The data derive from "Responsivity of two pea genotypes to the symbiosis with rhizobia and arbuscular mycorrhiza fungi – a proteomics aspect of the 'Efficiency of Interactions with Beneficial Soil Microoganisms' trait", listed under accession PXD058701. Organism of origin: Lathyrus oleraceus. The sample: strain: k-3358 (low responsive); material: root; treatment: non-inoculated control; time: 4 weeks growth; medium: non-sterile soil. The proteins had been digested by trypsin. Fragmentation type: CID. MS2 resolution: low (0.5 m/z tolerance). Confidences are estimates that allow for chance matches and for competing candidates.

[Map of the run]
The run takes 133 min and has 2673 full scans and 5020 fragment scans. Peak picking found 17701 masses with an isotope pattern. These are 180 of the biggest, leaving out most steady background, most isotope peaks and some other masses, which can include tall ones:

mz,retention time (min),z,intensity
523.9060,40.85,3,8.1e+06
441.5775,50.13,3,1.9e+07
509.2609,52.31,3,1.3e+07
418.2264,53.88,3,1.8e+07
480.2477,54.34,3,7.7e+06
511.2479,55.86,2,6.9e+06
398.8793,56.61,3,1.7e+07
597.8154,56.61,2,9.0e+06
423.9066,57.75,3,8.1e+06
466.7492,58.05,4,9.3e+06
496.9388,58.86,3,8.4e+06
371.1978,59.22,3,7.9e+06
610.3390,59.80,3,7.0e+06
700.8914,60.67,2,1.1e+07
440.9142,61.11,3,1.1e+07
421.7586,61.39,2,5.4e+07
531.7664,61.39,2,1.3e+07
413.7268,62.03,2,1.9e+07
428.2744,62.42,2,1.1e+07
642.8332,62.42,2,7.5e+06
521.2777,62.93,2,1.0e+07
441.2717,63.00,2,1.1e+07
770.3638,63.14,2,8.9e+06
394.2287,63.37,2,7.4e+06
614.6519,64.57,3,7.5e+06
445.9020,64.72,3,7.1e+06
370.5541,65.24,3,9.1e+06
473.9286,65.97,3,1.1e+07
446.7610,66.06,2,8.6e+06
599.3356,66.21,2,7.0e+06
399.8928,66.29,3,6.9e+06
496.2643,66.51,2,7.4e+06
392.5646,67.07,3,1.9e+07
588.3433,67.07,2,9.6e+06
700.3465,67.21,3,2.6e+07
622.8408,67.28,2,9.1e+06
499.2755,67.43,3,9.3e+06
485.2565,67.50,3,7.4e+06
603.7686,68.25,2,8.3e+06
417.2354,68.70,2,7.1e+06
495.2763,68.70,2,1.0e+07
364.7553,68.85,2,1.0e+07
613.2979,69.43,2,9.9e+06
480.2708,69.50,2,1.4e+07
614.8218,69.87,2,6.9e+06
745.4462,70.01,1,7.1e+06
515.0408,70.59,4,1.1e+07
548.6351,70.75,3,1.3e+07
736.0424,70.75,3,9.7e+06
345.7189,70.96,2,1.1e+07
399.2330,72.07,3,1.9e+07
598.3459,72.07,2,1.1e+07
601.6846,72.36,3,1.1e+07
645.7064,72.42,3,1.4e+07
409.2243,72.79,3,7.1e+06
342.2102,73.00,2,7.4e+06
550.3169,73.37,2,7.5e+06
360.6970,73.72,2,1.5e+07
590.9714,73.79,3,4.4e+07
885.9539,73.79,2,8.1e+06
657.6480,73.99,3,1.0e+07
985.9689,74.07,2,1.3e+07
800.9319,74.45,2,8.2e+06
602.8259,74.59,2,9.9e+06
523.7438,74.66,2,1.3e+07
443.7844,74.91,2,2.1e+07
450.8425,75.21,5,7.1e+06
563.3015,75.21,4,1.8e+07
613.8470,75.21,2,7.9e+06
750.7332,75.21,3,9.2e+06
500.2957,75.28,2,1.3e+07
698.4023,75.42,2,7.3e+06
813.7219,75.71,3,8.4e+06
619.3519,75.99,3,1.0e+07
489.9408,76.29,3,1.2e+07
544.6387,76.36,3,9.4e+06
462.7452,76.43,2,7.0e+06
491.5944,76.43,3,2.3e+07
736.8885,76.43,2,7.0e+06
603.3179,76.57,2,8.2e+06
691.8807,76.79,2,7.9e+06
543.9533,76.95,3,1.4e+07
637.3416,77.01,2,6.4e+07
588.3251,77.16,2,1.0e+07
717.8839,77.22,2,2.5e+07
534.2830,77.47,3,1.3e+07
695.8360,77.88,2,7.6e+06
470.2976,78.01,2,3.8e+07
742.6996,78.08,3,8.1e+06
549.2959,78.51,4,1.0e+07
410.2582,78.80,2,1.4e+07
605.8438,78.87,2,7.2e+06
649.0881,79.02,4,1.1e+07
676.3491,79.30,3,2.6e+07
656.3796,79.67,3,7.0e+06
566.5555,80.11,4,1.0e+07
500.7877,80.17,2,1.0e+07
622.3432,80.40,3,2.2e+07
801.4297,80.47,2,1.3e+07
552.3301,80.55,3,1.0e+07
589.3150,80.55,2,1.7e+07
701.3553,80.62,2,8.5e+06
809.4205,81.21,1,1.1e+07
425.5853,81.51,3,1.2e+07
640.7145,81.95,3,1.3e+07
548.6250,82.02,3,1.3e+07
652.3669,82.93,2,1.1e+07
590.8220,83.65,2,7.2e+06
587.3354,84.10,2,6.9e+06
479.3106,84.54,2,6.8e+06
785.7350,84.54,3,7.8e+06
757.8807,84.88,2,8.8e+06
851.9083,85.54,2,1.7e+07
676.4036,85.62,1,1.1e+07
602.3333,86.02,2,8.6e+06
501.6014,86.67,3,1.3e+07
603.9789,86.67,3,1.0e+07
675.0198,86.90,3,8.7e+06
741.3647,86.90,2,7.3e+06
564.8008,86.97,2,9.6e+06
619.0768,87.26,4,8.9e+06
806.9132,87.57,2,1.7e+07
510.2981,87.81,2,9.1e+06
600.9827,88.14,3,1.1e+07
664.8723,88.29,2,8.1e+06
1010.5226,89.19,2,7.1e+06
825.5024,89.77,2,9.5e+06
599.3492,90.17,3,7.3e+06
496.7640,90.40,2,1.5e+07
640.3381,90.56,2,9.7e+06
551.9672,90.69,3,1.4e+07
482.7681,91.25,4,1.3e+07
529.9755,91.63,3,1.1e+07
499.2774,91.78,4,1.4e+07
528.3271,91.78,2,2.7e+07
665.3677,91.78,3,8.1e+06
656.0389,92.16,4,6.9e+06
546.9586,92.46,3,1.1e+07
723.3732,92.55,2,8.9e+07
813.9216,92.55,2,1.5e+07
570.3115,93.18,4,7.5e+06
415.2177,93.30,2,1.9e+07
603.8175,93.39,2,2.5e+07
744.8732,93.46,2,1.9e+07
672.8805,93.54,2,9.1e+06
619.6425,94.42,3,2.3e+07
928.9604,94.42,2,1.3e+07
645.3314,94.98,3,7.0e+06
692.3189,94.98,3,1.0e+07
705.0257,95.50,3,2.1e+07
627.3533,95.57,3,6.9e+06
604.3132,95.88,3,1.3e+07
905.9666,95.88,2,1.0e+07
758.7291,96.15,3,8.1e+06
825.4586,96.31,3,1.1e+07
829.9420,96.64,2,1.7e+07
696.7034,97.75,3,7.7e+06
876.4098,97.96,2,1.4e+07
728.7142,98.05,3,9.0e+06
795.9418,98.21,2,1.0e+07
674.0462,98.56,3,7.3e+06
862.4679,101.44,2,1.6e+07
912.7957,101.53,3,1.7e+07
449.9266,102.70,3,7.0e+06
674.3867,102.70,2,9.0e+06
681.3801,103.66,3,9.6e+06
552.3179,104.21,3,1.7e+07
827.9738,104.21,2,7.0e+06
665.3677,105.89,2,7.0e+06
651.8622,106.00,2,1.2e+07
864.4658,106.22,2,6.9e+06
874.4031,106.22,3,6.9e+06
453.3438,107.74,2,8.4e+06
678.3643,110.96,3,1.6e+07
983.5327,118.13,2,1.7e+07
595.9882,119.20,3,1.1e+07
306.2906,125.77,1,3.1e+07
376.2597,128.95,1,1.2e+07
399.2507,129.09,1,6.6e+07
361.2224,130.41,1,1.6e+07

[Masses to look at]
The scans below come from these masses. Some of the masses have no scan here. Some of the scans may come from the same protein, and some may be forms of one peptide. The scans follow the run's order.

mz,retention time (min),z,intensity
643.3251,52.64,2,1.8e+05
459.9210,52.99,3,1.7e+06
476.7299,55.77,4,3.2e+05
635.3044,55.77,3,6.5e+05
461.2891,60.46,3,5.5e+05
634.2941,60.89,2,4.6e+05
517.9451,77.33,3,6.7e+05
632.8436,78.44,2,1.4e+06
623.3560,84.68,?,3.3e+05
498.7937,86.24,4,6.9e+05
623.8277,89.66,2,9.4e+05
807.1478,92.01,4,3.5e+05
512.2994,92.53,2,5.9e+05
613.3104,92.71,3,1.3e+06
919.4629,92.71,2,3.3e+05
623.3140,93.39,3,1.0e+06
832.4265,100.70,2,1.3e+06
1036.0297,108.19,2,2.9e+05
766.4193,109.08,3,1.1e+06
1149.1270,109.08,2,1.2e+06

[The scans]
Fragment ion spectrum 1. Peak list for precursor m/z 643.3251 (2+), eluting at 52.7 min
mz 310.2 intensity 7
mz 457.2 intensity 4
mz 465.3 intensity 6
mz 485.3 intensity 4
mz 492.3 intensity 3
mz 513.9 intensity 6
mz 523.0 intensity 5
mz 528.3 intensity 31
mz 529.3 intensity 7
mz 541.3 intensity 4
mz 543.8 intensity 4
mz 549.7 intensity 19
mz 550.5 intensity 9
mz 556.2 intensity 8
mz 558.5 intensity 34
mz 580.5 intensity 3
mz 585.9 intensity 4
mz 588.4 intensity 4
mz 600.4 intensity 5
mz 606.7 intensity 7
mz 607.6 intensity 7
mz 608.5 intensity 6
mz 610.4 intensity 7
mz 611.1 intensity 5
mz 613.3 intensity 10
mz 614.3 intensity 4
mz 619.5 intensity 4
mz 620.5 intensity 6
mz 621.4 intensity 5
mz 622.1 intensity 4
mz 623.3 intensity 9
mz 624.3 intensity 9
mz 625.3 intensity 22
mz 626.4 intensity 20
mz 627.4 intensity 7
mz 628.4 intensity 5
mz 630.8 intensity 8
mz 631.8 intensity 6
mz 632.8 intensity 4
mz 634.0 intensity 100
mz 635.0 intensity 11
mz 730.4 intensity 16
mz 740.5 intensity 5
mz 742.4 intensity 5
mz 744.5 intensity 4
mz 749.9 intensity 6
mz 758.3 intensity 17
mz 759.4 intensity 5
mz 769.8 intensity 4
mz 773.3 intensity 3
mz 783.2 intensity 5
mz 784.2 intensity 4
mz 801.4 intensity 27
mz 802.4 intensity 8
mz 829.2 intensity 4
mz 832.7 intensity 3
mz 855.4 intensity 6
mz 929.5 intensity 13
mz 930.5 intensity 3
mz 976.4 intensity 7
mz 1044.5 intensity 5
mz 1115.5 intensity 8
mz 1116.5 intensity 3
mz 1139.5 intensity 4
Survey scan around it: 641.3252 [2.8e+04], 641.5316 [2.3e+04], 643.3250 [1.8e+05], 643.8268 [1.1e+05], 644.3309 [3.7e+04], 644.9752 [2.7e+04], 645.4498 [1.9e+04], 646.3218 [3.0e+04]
Proposed sequence: AVADKASDAFYK, firm
From: Protein hir2 (KIW84_011941, A0A9D5BG96)
What each peak is:
ion	m/z
y2	310.2
y3	457.2
b5	485.3
y4	528.3
y4 13C	529.3
b6	556.2
y10^2	558.5
b7-H2O or y5-H2O	625.3
parent-H2O^2	634.0
y6	730.4
b8	758.3
b8 13C	759.4
y7	801.4
y7 13C	802.4
y8	929.5
y8 13C	930.5
b10	976.4
y9	1044.5
y10	1115.5
y10 13C	1116.5
b11	1139.5

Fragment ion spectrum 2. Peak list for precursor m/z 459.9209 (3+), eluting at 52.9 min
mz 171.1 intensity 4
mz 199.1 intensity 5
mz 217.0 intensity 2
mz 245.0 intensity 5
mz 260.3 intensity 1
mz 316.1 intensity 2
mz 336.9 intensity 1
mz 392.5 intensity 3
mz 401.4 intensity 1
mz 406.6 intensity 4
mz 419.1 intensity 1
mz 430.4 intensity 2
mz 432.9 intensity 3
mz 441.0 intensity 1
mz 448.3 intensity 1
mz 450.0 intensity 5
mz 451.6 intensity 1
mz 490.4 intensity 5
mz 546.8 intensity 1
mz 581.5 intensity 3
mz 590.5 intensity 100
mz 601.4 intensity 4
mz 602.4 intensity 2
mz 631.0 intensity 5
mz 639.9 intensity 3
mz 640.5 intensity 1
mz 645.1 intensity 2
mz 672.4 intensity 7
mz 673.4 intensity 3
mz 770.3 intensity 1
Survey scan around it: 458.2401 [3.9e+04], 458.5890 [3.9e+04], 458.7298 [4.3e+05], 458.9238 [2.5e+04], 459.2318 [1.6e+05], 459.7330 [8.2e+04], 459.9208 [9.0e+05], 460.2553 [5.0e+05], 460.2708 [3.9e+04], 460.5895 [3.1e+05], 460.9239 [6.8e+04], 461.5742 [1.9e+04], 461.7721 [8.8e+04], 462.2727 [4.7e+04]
Proposed sequence: no reliable match

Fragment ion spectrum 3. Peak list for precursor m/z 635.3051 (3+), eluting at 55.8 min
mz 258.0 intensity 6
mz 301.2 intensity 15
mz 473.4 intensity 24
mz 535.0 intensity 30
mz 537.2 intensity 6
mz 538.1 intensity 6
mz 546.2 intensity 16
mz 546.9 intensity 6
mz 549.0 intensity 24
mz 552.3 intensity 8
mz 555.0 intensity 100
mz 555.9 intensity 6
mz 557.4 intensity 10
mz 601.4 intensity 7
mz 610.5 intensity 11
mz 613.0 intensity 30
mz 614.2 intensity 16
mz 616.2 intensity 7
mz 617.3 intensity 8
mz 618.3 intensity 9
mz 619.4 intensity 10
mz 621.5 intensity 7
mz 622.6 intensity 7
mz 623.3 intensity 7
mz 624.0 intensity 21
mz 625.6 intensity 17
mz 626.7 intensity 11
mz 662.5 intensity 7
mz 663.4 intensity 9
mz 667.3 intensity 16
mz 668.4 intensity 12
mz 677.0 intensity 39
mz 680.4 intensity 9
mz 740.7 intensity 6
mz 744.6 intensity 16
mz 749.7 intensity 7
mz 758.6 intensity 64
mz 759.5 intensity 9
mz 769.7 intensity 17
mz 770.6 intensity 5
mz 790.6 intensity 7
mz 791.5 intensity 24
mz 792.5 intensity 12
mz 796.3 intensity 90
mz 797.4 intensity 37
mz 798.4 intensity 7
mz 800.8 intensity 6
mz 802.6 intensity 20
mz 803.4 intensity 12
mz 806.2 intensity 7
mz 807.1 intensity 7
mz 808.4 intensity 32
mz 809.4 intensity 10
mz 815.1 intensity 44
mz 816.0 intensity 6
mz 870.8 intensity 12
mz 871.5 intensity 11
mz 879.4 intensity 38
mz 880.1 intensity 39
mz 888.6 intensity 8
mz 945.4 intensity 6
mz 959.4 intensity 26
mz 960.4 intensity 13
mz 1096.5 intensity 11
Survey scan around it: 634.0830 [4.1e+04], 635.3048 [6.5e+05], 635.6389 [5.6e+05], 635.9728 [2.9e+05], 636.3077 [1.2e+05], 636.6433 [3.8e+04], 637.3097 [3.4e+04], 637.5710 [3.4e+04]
Proposed sequence: FYRAEEYHQQYLEK, firm
From: peptide-methionine (S)-S-oxide reductase (KIW84_053492, A0A9D5ADC8)
What each peak is:
ion	m/z
y7^2	473.4
b8^2	549.0
y4	552.3
y8^2	555.0
y9-H2O^2	610.5
b9^2	613.0
y9^2	619.4
y5-H2O	662.5
y5-NH3	663.4
b5	667.3
b10^2	677.0
y5	680.4
b11^2	758.6
y6-NH3	791.5
y6-NH3 13C	792.5
b6	796.3
y6	808.4
y6 13C	809.4
b12^2	815.1
b13^2 or y13^2	879.4
y7	945.4
b7	959.4
b7 13C	960.4
b8	1096.5

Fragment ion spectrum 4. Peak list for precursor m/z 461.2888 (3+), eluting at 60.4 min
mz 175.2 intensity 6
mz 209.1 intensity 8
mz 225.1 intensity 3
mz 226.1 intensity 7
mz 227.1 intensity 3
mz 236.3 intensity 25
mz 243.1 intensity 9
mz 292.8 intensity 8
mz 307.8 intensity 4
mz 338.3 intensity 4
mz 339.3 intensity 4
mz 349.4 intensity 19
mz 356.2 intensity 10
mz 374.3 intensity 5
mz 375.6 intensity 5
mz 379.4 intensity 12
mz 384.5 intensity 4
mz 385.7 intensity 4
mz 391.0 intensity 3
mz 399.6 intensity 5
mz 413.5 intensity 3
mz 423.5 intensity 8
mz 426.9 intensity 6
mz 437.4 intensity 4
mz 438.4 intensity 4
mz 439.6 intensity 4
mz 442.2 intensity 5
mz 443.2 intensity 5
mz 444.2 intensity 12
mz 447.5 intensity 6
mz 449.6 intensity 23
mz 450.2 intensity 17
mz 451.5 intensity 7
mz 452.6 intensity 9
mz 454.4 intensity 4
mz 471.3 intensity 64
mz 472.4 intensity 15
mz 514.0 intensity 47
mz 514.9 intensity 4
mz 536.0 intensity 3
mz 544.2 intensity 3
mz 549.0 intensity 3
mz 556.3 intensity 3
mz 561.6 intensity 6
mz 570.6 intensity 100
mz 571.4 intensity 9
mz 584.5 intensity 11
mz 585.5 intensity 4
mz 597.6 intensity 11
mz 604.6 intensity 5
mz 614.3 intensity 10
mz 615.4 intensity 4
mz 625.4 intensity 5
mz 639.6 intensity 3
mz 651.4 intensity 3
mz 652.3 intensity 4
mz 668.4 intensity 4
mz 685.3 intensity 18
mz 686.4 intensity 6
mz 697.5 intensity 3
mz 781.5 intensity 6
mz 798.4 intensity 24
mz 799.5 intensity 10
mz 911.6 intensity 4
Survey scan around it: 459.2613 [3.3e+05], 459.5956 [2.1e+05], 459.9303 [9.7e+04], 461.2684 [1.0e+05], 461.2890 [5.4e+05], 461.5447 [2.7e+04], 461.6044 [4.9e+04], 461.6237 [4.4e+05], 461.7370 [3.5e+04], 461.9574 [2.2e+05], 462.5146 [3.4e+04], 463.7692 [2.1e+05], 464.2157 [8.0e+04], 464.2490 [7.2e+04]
Proposed sequence: NKIVTEILPAKR, firm
From: peptide-methionine (S)-S-oxide reductase (KIW84_053492, A0A9D5ADC8)
What each peak is:
ion	m/z
y1	175.2
b2-H2O	225.1
b2-NH3	226.1
y4^2	236.3
b2	243.1
y6^2	349.4
b3	356.2
y3	374.3
y11^3	423.5
y4	471.3
y4 13C	472.4
y9^2	514.0
b5	556.3
y10^2	570.6
y5	584.5
y5 13C	585.5
b6-NH3	668.4
b6	685.3
b6 13C	686.4
y6	697.5
b7-NH3	781.5
b7	798.4
b7 13C	799.5
b8	911.6

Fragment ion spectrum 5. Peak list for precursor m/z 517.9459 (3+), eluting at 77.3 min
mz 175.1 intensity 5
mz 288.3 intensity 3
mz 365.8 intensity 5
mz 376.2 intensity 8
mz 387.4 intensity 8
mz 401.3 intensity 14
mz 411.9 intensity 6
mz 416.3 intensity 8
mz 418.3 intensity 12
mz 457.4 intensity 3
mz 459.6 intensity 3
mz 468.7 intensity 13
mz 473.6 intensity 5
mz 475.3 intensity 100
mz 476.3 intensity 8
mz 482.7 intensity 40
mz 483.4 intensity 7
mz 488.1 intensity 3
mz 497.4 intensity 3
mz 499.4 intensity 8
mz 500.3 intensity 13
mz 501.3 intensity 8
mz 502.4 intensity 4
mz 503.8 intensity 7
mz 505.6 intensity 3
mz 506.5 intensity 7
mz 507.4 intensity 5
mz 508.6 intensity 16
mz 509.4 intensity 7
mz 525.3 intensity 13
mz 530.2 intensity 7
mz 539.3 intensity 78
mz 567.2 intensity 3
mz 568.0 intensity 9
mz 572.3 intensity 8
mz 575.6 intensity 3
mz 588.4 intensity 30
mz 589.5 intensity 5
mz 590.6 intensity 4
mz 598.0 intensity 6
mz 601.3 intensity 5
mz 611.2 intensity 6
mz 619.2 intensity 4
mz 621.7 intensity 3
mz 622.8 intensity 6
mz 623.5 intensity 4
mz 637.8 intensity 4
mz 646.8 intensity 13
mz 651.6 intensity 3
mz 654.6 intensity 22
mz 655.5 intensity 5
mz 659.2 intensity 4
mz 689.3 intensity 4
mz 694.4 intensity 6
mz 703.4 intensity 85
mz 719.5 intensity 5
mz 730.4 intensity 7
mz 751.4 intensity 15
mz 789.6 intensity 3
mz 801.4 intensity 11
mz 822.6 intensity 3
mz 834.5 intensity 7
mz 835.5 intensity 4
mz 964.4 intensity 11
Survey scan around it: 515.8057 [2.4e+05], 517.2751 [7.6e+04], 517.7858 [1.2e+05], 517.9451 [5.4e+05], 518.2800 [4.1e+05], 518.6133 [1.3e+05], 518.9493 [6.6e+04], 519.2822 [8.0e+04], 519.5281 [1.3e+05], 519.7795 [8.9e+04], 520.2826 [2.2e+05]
Proposed sequence: MREIAEAYLGSAIK, firm
From: Mediator of RNA polymerase II transcription subunit 37c (KIW84_031828, A0A9D4XTA7)
What each peak is:
ion	m/z
b2	288.3
y7^2	376.2
b7^2 or y4-NH3	401.3
y8^2	411.9
y4	418.3
y5	475.3
b8^2	482.7
b9^2	539.3
b10^2	568.0
y6	588.4
y6 13C	589.5
b5	601.3
b12^2	646.8
b13^2	703.4
b6	730.4
y7	751.4
b7	801.4
y8	822.6
b8	964.4

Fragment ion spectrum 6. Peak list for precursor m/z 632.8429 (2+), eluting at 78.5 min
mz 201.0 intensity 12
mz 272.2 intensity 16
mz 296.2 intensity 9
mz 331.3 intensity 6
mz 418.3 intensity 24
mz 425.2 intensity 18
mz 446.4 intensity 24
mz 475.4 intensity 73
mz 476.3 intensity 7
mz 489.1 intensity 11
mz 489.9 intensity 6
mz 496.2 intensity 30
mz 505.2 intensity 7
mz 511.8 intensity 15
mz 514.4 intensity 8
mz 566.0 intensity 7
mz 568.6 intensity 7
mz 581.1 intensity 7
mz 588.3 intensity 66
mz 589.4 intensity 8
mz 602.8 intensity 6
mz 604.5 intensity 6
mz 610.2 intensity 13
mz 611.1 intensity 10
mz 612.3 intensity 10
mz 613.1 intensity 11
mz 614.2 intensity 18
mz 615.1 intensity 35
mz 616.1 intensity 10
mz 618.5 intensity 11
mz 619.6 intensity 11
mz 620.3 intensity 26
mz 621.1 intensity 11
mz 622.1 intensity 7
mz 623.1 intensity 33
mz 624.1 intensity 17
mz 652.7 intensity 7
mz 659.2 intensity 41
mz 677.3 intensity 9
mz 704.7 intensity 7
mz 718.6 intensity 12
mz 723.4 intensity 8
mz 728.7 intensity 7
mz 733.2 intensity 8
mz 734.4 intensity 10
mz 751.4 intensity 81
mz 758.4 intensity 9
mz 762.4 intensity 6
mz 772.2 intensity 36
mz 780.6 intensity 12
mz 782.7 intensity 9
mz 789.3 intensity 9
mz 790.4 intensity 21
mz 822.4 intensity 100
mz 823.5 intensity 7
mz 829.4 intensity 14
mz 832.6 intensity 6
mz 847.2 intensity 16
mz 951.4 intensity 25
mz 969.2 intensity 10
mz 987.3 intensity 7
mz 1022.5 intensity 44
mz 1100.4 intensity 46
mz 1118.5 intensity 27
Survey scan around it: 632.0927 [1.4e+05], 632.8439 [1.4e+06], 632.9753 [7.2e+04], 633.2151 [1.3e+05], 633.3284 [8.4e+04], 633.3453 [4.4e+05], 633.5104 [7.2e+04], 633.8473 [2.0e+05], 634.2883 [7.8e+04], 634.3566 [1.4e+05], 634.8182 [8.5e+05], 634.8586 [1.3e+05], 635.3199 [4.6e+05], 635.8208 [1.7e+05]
Against scan 5, the neutral mass is about 287.14 Da lighter. The peaks in common include that scan's y4, y5, y6, y7 and y8. Moved by the same mass: that scan's b8 to 677.3 (b6 here).
Proposed sequence: EIAEAYLGSAIK, firm
From: Mediator of RNA polymerase II transcription subunit 37c (KIW84_031828, A0A9D4XTA7)
What each peak is:
ion	m/z
b3-H2O	296.2
y3	331.3
y4	418.3
b4-H2O	425.2
y5	475.4
b5-H2O	496.2
y10^2	511.8
y6	588.3
y6 13C	589.4
b6-H2O	659.2
b6	677.3
y7-NH3	734.4
y7	751.4
a7	762.4
b7	790.4
y8	822.4
y8 13C	823.5
b8-H2O	829.4
b8	847.2
y9	951.4
y10	1022.5
b11	1118.5

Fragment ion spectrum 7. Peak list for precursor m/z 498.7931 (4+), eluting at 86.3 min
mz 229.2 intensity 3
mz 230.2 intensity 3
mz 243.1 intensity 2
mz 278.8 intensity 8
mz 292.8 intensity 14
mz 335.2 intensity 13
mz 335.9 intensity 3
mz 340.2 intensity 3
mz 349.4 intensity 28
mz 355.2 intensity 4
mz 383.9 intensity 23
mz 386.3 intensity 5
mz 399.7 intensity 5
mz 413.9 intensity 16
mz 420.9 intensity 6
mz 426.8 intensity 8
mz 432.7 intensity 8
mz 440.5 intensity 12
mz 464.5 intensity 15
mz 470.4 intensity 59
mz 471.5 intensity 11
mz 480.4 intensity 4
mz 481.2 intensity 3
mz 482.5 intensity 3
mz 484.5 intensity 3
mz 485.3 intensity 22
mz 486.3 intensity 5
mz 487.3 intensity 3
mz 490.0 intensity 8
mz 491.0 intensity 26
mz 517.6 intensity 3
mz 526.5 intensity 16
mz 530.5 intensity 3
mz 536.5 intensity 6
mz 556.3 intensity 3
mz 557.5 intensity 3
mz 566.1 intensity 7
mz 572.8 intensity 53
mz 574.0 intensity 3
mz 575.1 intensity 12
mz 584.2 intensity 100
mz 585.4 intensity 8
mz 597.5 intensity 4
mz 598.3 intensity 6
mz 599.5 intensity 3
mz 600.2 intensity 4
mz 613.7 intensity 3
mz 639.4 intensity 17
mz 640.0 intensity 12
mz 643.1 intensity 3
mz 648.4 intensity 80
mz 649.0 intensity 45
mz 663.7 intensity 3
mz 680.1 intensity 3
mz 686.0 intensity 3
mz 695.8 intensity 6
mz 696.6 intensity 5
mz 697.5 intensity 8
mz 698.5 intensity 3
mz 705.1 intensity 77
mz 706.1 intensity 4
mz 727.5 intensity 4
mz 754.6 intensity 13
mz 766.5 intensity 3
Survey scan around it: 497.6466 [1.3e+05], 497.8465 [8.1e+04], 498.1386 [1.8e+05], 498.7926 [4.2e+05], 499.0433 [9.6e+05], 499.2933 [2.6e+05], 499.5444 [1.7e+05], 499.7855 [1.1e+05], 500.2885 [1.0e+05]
Proposed sequence: not identified

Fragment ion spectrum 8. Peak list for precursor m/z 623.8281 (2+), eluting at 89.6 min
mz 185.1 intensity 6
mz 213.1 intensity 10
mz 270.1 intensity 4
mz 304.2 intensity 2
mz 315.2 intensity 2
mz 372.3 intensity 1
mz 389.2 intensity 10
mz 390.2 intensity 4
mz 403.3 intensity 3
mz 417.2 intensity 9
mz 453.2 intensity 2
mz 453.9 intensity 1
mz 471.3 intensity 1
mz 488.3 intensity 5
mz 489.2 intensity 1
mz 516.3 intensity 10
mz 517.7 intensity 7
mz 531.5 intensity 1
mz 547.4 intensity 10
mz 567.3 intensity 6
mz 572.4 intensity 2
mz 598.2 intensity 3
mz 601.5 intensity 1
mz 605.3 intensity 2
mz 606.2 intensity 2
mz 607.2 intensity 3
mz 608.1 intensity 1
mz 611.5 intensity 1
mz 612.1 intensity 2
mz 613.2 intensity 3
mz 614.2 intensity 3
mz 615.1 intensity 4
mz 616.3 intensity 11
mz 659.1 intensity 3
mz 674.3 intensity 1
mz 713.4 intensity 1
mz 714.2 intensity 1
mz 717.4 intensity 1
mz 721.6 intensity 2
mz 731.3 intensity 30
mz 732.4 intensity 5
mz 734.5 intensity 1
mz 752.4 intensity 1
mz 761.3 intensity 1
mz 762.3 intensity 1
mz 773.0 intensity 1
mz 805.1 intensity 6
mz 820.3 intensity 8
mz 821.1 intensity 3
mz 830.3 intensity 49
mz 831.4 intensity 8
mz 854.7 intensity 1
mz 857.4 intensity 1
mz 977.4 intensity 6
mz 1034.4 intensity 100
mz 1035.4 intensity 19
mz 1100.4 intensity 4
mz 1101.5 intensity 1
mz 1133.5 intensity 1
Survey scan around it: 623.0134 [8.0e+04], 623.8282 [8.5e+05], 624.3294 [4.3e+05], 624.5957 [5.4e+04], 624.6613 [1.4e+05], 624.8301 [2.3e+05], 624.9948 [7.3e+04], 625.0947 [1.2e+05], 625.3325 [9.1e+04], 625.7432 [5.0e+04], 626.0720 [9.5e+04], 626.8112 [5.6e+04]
Proposed sequence: IVGFVDPEGWK, firm
From: lactoylglutathione lyase (KIW84_040171, A0A9D5AMM0)
What each peak is:
ion	m/z
a2	185.1
b2	213.1
b3	270.1
a4	389.2
b4	417.2
a5	488.3
b5	516.3
y9^2	517.7
y10^2	567.3
y5-H2O	598.2
b6-H2O	613.2
y5	616.3
y6	731.3
y6 13C	732.4
y7	830.3
y7 13C	831.4
b8	857.4
y8	977.4
y9	1034.4
y9 13C	1035.4
b10	1100.4
b10 13C	1101.5

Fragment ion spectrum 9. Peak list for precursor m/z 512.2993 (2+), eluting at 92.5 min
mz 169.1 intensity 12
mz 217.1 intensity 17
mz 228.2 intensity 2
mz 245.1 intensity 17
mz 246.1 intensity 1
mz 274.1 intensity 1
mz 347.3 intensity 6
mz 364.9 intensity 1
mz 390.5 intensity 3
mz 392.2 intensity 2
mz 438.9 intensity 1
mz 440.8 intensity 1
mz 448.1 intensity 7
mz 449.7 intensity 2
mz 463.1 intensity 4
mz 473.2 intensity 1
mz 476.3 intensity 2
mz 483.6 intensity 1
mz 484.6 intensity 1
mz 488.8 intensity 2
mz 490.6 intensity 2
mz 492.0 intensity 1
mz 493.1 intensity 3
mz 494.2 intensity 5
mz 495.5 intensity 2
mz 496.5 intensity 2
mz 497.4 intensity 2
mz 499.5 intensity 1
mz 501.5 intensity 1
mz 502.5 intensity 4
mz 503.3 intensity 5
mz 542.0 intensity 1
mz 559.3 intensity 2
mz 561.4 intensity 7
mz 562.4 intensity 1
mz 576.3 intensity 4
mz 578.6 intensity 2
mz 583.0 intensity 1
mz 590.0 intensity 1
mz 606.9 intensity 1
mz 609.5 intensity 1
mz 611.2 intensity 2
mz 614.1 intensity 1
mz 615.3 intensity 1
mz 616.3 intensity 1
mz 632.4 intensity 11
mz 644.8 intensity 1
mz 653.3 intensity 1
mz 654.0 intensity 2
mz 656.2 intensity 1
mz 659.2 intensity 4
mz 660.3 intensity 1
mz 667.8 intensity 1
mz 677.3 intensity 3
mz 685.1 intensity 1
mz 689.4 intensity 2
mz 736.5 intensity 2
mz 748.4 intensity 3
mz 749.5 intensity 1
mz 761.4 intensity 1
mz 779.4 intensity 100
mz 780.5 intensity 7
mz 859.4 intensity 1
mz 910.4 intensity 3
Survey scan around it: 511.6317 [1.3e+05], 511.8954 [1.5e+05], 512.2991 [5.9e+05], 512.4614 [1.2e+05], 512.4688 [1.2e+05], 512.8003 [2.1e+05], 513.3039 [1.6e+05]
Proposed sequence: IMFALTSIK, firm
From: Ribosomal 40S subunit protein S18A (KIW84_012655, A0A9D5GWX8)
What each peak is:
ion	m/z
a2	217.1
b2	245.1
y3	347.3
b3	392.2
y4	448.1
b4	463.1
parent-H2O^2	503.3
y5	561.4
y5 13C	562.4
b5	576.3
y6	632.4
b6-H2O	659.2
b6-H2O 13C	660.3
b6	677.3
y7	779.4
y7 13C	780.5
y8	910.4

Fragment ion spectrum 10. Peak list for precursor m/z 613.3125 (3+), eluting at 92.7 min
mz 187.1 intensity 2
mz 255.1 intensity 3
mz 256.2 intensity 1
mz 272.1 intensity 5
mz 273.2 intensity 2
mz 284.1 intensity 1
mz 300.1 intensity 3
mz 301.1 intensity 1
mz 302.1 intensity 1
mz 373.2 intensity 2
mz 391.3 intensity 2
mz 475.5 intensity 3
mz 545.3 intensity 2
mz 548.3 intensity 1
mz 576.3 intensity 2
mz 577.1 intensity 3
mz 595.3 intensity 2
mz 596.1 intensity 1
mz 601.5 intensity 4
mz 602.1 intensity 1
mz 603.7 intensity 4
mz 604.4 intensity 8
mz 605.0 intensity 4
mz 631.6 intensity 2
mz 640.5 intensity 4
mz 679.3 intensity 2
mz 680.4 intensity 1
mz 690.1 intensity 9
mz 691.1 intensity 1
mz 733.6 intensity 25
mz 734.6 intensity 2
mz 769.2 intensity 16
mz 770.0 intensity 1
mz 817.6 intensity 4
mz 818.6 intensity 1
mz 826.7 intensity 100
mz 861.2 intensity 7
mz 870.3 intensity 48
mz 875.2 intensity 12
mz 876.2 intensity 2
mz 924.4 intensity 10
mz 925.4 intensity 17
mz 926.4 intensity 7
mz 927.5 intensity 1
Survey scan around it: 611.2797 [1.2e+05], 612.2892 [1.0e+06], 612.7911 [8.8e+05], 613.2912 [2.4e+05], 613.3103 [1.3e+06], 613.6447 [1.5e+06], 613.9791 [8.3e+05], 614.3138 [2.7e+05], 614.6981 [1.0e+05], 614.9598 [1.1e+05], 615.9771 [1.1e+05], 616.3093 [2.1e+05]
Proposed sequence: VSDASVQSDMKLWPFK, firm
From: Mediator of RNA polymerase II transcription subunit 37c (KIW84_031828, A0A9D4XTA7)
What each peak is:
ion	m/z
y4	577.1
y10^2	640.5
y5 or y11^2	690.1
y12^2	733.6
y13^2	769.2
y14^2	826.7
y15^2	870.3

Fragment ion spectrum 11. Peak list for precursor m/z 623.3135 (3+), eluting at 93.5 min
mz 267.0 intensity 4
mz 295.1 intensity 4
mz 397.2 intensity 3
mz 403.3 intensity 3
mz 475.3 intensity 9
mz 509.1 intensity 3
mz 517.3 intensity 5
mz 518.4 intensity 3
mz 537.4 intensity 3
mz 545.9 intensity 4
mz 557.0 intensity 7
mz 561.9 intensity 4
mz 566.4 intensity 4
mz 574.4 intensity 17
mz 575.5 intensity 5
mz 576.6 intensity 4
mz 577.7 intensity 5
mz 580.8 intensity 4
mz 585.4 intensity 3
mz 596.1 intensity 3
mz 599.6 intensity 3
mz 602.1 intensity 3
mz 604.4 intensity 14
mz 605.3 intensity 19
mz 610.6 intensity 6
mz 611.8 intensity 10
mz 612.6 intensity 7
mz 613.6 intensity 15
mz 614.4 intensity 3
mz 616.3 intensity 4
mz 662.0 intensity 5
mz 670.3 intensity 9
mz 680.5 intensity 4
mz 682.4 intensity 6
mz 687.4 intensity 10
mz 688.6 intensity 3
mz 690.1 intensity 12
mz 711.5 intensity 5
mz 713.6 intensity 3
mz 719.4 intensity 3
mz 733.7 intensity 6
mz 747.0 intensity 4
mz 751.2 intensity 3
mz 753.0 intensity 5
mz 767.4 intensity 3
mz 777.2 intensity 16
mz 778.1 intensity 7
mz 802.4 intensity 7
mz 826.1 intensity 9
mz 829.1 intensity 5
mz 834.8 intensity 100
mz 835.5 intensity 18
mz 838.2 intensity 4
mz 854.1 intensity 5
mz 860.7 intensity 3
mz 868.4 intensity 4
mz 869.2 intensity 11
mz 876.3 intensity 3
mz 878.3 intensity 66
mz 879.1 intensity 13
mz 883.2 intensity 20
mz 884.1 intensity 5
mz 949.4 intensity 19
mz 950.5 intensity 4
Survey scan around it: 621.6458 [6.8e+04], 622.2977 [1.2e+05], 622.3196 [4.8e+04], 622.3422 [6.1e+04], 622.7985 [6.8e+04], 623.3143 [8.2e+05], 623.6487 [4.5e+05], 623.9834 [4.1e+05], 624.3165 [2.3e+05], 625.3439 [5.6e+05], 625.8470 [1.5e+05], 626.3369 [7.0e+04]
Proposed sequence: ISDSSVQSDMKLWPFK, firm
From: a variant or close relative of Mediator of RNA polymerase II transcription subunit 37c (KIW84_031828, A0A9D4XTA7)
What each peak is:
ion	m/z
y7^2	475.3
y11^2	690.1
y13^2	777.2
y14^2	834.8
y15^2	878.3
y7	949.4
y7 13C	950.5

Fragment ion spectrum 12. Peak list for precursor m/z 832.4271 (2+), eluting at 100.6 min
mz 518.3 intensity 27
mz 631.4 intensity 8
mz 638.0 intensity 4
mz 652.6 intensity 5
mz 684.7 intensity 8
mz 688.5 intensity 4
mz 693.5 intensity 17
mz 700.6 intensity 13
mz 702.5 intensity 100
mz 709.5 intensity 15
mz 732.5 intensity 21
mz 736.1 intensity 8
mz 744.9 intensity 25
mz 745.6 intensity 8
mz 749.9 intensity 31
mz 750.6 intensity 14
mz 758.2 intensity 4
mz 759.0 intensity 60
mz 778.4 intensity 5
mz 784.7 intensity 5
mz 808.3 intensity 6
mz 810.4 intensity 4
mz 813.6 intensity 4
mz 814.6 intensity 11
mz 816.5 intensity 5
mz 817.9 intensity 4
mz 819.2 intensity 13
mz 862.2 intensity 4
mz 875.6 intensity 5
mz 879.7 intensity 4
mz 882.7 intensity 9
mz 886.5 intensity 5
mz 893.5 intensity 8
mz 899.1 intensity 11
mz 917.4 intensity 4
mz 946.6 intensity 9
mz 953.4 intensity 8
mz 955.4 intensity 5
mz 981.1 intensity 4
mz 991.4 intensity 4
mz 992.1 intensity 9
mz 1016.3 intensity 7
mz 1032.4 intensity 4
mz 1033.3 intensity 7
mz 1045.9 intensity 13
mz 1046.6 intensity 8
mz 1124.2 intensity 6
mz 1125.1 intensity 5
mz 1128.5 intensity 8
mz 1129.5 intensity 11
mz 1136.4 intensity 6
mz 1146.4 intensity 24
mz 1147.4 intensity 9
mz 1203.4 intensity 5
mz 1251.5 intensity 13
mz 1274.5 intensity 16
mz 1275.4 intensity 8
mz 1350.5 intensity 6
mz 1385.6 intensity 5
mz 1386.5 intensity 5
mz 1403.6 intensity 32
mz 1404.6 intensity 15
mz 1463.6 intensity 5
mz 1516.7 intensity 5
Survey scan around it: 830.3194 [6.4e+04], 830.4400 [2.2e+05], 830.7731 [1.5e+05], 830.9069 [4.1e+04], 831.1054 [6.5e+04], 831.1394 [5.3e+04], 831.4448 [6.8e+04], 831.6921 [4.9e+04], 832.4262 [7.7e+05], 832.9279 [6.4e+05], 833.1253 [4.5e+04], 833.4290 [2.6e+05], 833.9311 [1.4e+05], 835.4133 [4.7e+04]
Proposed sequence: TVLVDNEDFLKELE, firm
From: lactoylglutathione lyase (KIW84_040171, A0A9D5AMM0)
What each peak is:
ion	m/z
y4	518.3
y5	631.4
b12^2	702.5
y12^2	732.5
b13-H2O^2	749.9
b13^2	759.0
y6	778.4
y7	893.5
b9-NH3	1016.3
b9	1033.3
b10-H2O	1128.5
b10-NH3	1129.5
y9	1136.4
b10	1146.4
b10 13C	1147.4
y10	1251.5
b11	1274.5
b11 13C	1275.4
y11	1350.5
b12-H2O	1385.6
b12	1403.6
b12 13C	1404.6
y12	1463.6
b13	1516.7

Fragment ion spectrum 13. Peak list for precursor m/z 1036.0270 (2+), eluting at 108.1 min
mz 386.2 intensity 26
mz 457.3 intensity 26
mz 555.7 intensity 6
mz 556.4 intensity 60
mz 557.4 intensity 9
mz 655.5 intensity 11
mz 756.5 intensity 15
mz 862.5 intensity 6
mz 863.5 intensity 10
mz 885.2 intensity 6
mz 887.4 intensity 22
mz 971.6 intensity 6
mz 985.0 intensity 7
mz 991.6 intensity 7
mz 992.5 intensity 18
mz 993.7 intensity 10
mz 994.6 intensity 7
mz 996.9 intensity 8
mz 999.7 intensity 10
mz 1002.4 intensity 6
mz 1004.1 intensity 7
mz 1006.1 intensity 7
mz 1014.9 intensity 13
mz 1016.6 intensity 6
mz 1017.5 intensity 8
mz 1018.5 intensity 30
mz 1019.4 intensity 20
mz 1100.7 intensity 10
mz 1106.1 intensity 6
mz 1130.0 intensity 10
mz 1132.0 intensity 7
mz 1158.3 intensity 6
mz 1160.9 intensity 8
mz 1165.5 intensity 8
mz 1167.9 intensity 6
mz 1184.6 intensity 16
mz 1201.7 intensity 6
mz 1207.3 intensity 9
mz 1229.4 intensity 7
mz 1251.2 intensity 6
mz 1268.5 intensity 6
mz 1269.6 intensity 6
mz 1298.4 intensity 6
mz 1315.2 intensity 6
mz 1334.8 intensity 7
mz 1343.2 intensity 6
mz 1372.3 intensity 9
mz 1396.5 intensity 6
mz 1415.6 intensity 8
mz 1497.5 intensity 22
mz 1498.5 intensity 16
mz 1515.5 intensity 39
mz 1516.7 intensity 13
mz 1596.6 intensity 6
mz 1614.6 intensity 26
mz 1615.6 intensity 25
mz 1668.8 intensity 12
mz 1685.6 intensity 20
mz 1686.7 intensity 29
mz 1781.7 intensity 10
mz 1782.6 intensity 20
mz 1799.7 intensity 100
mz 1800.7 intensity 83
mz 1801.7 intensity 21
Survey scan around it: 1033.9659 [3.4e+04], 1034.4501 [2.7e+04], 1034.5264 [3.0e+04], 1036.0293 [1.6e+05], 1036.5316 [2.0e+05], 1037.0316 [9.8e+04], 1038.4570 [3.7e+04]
Proposed sequence: AGELSAAELENVMTVVANPR, good
From: Ribosomal 40S subunit protein S18A (KIW84_012655, A0A9D5GWX8)
What each peak is:
ion	m/z
y3	386.2
y4	457.3
y5	556.4
y5 13C	557.4
y6	655.5
y7	756.5
y8	887.4
b10	971.6
y19-H2O^2	991.6
y10	1100.7
b12	1184.6
b13-NH3	1298.4
b15	1515.5
b15 13C	1516.7
b16	1614.6
b16 13C	1615.6
b17-NH3	1668.8
b18	1799.7
b18 13C	1800.7

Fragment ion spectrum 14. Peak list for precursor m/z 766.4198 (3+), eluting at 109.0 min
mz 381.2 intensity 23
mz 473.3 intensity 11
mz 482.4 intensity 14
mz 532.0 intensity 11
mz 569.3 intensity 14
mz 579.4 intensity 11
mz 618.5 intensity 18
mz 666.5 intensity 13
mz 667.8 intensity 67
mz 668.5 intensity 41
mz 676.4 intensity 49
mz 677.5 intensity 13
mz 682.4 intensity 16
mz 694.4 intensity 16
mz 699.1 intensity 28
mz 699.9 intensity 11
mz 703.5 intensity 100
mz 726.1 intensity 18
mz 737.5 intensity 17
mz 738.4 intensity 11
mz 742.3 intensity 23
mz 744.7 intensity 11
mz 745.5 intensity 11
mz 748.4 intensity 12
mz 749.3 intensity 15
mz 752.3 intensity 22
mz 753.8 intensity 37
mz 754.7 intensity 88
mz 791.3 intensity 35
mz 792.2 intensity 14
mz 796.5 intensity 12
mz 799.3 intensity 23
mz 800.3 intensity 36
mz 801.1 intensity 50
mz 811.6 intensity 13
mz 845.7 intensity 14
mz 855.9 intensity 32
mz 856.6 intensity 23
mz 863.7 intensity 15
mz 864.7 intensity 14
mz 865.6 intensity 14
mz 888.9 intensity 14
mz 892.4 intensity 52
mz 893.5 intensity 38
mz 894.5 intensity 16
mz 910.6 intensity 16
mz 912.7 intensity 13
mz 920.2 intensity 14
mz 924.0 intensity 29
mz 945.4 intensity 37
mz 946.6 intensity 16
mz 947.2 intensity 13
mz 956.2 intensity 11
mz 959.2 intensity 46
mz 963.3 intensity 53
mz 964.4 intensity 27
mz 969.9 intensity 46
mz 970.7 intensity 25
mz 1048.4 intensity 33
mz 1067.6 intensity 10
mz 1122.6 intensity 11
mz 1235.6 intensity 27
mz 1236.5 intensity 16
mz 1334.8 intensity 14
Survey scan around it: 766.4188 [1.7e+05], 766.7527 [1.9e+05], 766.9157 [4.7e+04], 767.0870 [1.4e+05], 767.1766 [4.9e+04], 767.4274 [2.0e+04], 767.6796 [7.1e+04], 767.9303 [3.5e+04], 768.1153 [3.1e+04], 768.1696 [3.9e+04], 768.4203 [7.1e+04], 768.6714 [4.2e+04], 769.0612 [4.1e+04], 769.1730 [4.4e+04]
Proposed sequence: AIGVDLLNNPDLVATDPVVSFK, firm
From: chitinase (KIW84_050016, A0A9D5AE28)
What each peak is:
ion	m/z
y3	381.2
y9^2	482.4
b6	569.3
y5 or y11-H2O^2	579.4
b12^2	618.5
b13^2	667.8
y6	676.4
y6 13C	677.5
b7	682.4
y13^2 or b14-H2O^2	694.4
b14^2	703.5
b15^2	753.8
y7	791.3
y7 13C	792.2
b8	796.5
b16^2	811.6
y8	892.4
y8 13C	893.5
b9	910.6
b19^2	959.2
y9	963.3
y9 13C	964.4
b11	1122.6
b12	1235.6
b12 13C	1236.5
b13	1334.8

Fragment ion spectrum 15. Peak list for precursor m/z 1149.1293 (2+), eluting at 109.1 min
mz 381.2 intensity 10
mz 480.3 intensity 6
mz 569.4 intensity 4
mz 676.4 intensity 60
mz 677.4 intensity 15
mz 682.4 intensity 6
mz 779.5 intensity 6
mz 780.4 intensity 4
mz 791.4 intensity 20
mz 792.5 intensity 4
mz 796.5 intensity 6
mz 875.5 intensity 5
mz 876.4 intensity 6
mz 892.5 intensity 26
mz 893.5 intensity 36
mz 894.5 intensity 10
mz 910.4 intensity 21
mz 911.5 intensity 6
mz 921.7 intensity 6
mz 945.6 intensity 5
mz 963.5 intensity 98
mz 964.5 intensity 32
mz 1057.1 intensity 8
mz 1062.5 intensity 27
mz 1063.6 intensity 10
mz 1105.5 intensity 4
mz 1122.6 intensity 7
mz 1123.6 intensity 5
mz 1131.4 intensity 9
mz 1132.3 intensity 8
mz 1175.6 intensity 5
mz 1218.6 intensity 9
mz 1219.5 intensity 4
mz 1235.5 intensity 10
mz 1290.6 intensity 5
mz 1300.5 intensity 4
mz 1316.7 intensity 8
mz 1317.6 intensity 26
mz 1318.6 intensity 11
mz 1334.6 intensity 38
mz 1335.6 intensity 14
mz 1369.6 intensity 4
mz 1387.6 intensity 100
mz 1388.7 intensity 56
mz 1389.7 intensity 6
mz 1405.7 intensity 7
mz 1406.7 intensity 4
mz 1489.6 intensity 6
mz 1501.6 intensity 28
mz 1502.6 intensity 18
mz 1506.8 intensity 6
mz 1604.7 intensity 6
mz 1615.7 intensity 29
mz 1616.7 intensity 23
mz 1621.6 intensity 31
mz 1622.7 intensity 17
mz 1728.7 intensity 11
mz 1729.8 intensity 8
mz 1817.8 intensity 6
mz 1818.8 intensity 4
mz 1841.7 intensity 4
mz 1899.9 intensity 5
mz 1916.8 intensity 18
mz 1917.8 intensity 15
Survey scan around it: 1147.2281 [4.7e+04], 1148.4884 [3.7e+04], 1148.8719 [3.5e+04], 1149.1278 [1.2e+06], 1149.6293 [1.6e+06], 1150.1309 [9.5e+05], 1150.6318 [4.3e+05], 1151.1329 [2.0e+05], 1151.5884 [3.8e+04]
The same neutral mass as scan 14, in a different charge state and at about the same time. The peaks in common include scan 14's b9, b11, b12, b13, y3, y6, y7 and y9.
Proposed sequence: AIGVDLLNNPDLVATDPVVSFK, firm
From: chitinase (KIW84_050016, A0A9D5AE28)
What each peak is:
ion	m/z
y3	381.2
y4	480.3
b6	569.4
y6	676.4
y6 13C	677.4
b7	682.4
b8-NH3	779.5
y7	791.4
y7 13C	792.5
b8	796.5
y8 or b9-H2O	892.5
b9-NH3	893.5
b9-NH3 13C	894.5
b9	910.4
b9 13C	911.5
y17^2	921.7
y9	963.5
y9 13C	964.5
y20^2	1057.1
y10	1062.5
y10 13C	1063.6
b11-NH3	1105.5
b11	1122.6
b11 13C	1123.6
y11	1175.6
b12-NH3	1218.6
b12-NH3 13C	1219.5
b12	1235.5
y12	1290.6
b13-H2O	1316.7
b13-NH3	1317.6
b13-NH3 13C	1318.6
b13	1334.6
b13 13C	1335.6
y13-H2O	1369.6
y13	1387.6
y13 13C	1388.7
b14	1405.7
b14 13C	1406.7
b15-NH3	1489.6
y14	1501.6
y14 13C	1502.6
b15	1506.8
b16-NH3	1604.7
y15	1615.7
y15 13C	1616.7
b16	1621.6
b16 13C	1622.7
y16	1728.7
y16 13C	1729.8
b18	1817.8
b18 13C	1818.8
b19-NH3	1899.9
b19	1916.8
b19 13C	1917.8

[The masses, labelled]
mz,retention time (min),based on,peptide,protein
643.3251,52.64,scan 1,AVADKASDAFYK,Protein hir2 (A0A9D5BG96)
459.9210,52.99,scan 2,not assigned,-
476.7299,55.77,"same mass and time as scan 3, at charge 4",FYRAEEYHQQYLEK,peptide-methionine (S)-S-oxide reductase (A0A9D5ADC8)
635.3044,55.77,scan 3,FYRAEEYHQQYLEK,peptide-methionine (S)-S-oxide reductase (A0A9D5ADC8)
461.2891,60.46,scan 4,NKIVTEILPAKR,peptide-methionine (S)-S-oxide reductase (A0A9D5ADC8)
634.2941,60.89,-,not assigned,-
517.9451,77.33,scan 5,MREIAEAYLGSAIK,Mediator of RNA polymerase II transcription subunit 37c (A0A9D4XTA7)
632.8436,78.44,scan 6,EIAEAYLGSAIK,Mediator of RNA polymerase II transcription subunit 37c (A0A9D4XTA7)
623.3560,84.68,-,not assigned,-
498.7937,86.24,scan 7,not assigned,-
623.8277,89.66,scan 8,IVGFVDPEGWK,lactoylglutathione lyase (A0A9D5AMM0)
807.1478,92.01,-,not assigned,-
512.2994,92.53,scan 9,IMFALTSIK,Ribosomal 40S subunit protein S18A (A0A9D5GWX8)
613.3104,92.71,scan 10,VSDASVQSDMKLWPFK,Mediator of RNA polymerase II transcription subunit 37c (A0A9D4XTA7)
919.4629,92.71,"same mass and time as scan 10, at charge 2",VSDASVQSDMKLWPFK,Mediator of RNA polymerase II transcription subunit 37c (A0A9D4XTA7)
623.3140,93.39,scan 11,ISDSSVQSDMKLWPFK,a variant or close relative of Mediator of RNA polymerase II transcription subunit 37c (A0A9D4XTA7)
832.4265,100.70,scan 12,TVLVDNEDFLKELE,lactoylglutathione lyase (A0A9D5AMM0)
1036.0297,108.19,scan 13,AGELSAAELENVMTVVANPR,Ribosomal 40S subunit protein S18A (A0A9D5GWX8)
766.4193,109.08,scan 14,AIGVDLLNNPDLVATDPVVSFK,chitinase (A0A9D5AE28)
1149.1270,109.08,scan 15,AIGVDLLNNPDLVATDPVVSFK,chitinase (A0A9D5AE28)

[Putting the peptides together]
- Scans 3 and 4: 2 peptides of peptide-methionine (S)-S-oxide reductase (KIW84_053492, A0A9D5ADC8). These scans cover residues 147-172 of its 194 residues.
- Scans 5, 6, 10 and 11: 4 peptides of Mediator of RNA polymerase II transcription subunit 37c (KIW84_031828, A0A9D4XTA7) or of its close relatives.
- Scans 8 and 12: 2 peptides of lactoylglutathione lyase (KIW84_040171, A0A9D5AMM0). These scans cover residues 258-282 of its 282 residues.
- Scans 9 and 13: 2 peptides of Ribosomal 40S subunit protein S18A (KIW84_012655, A0A9D5GWX8). These scans cover residues 26-34 and 56-75 of its 152 residues.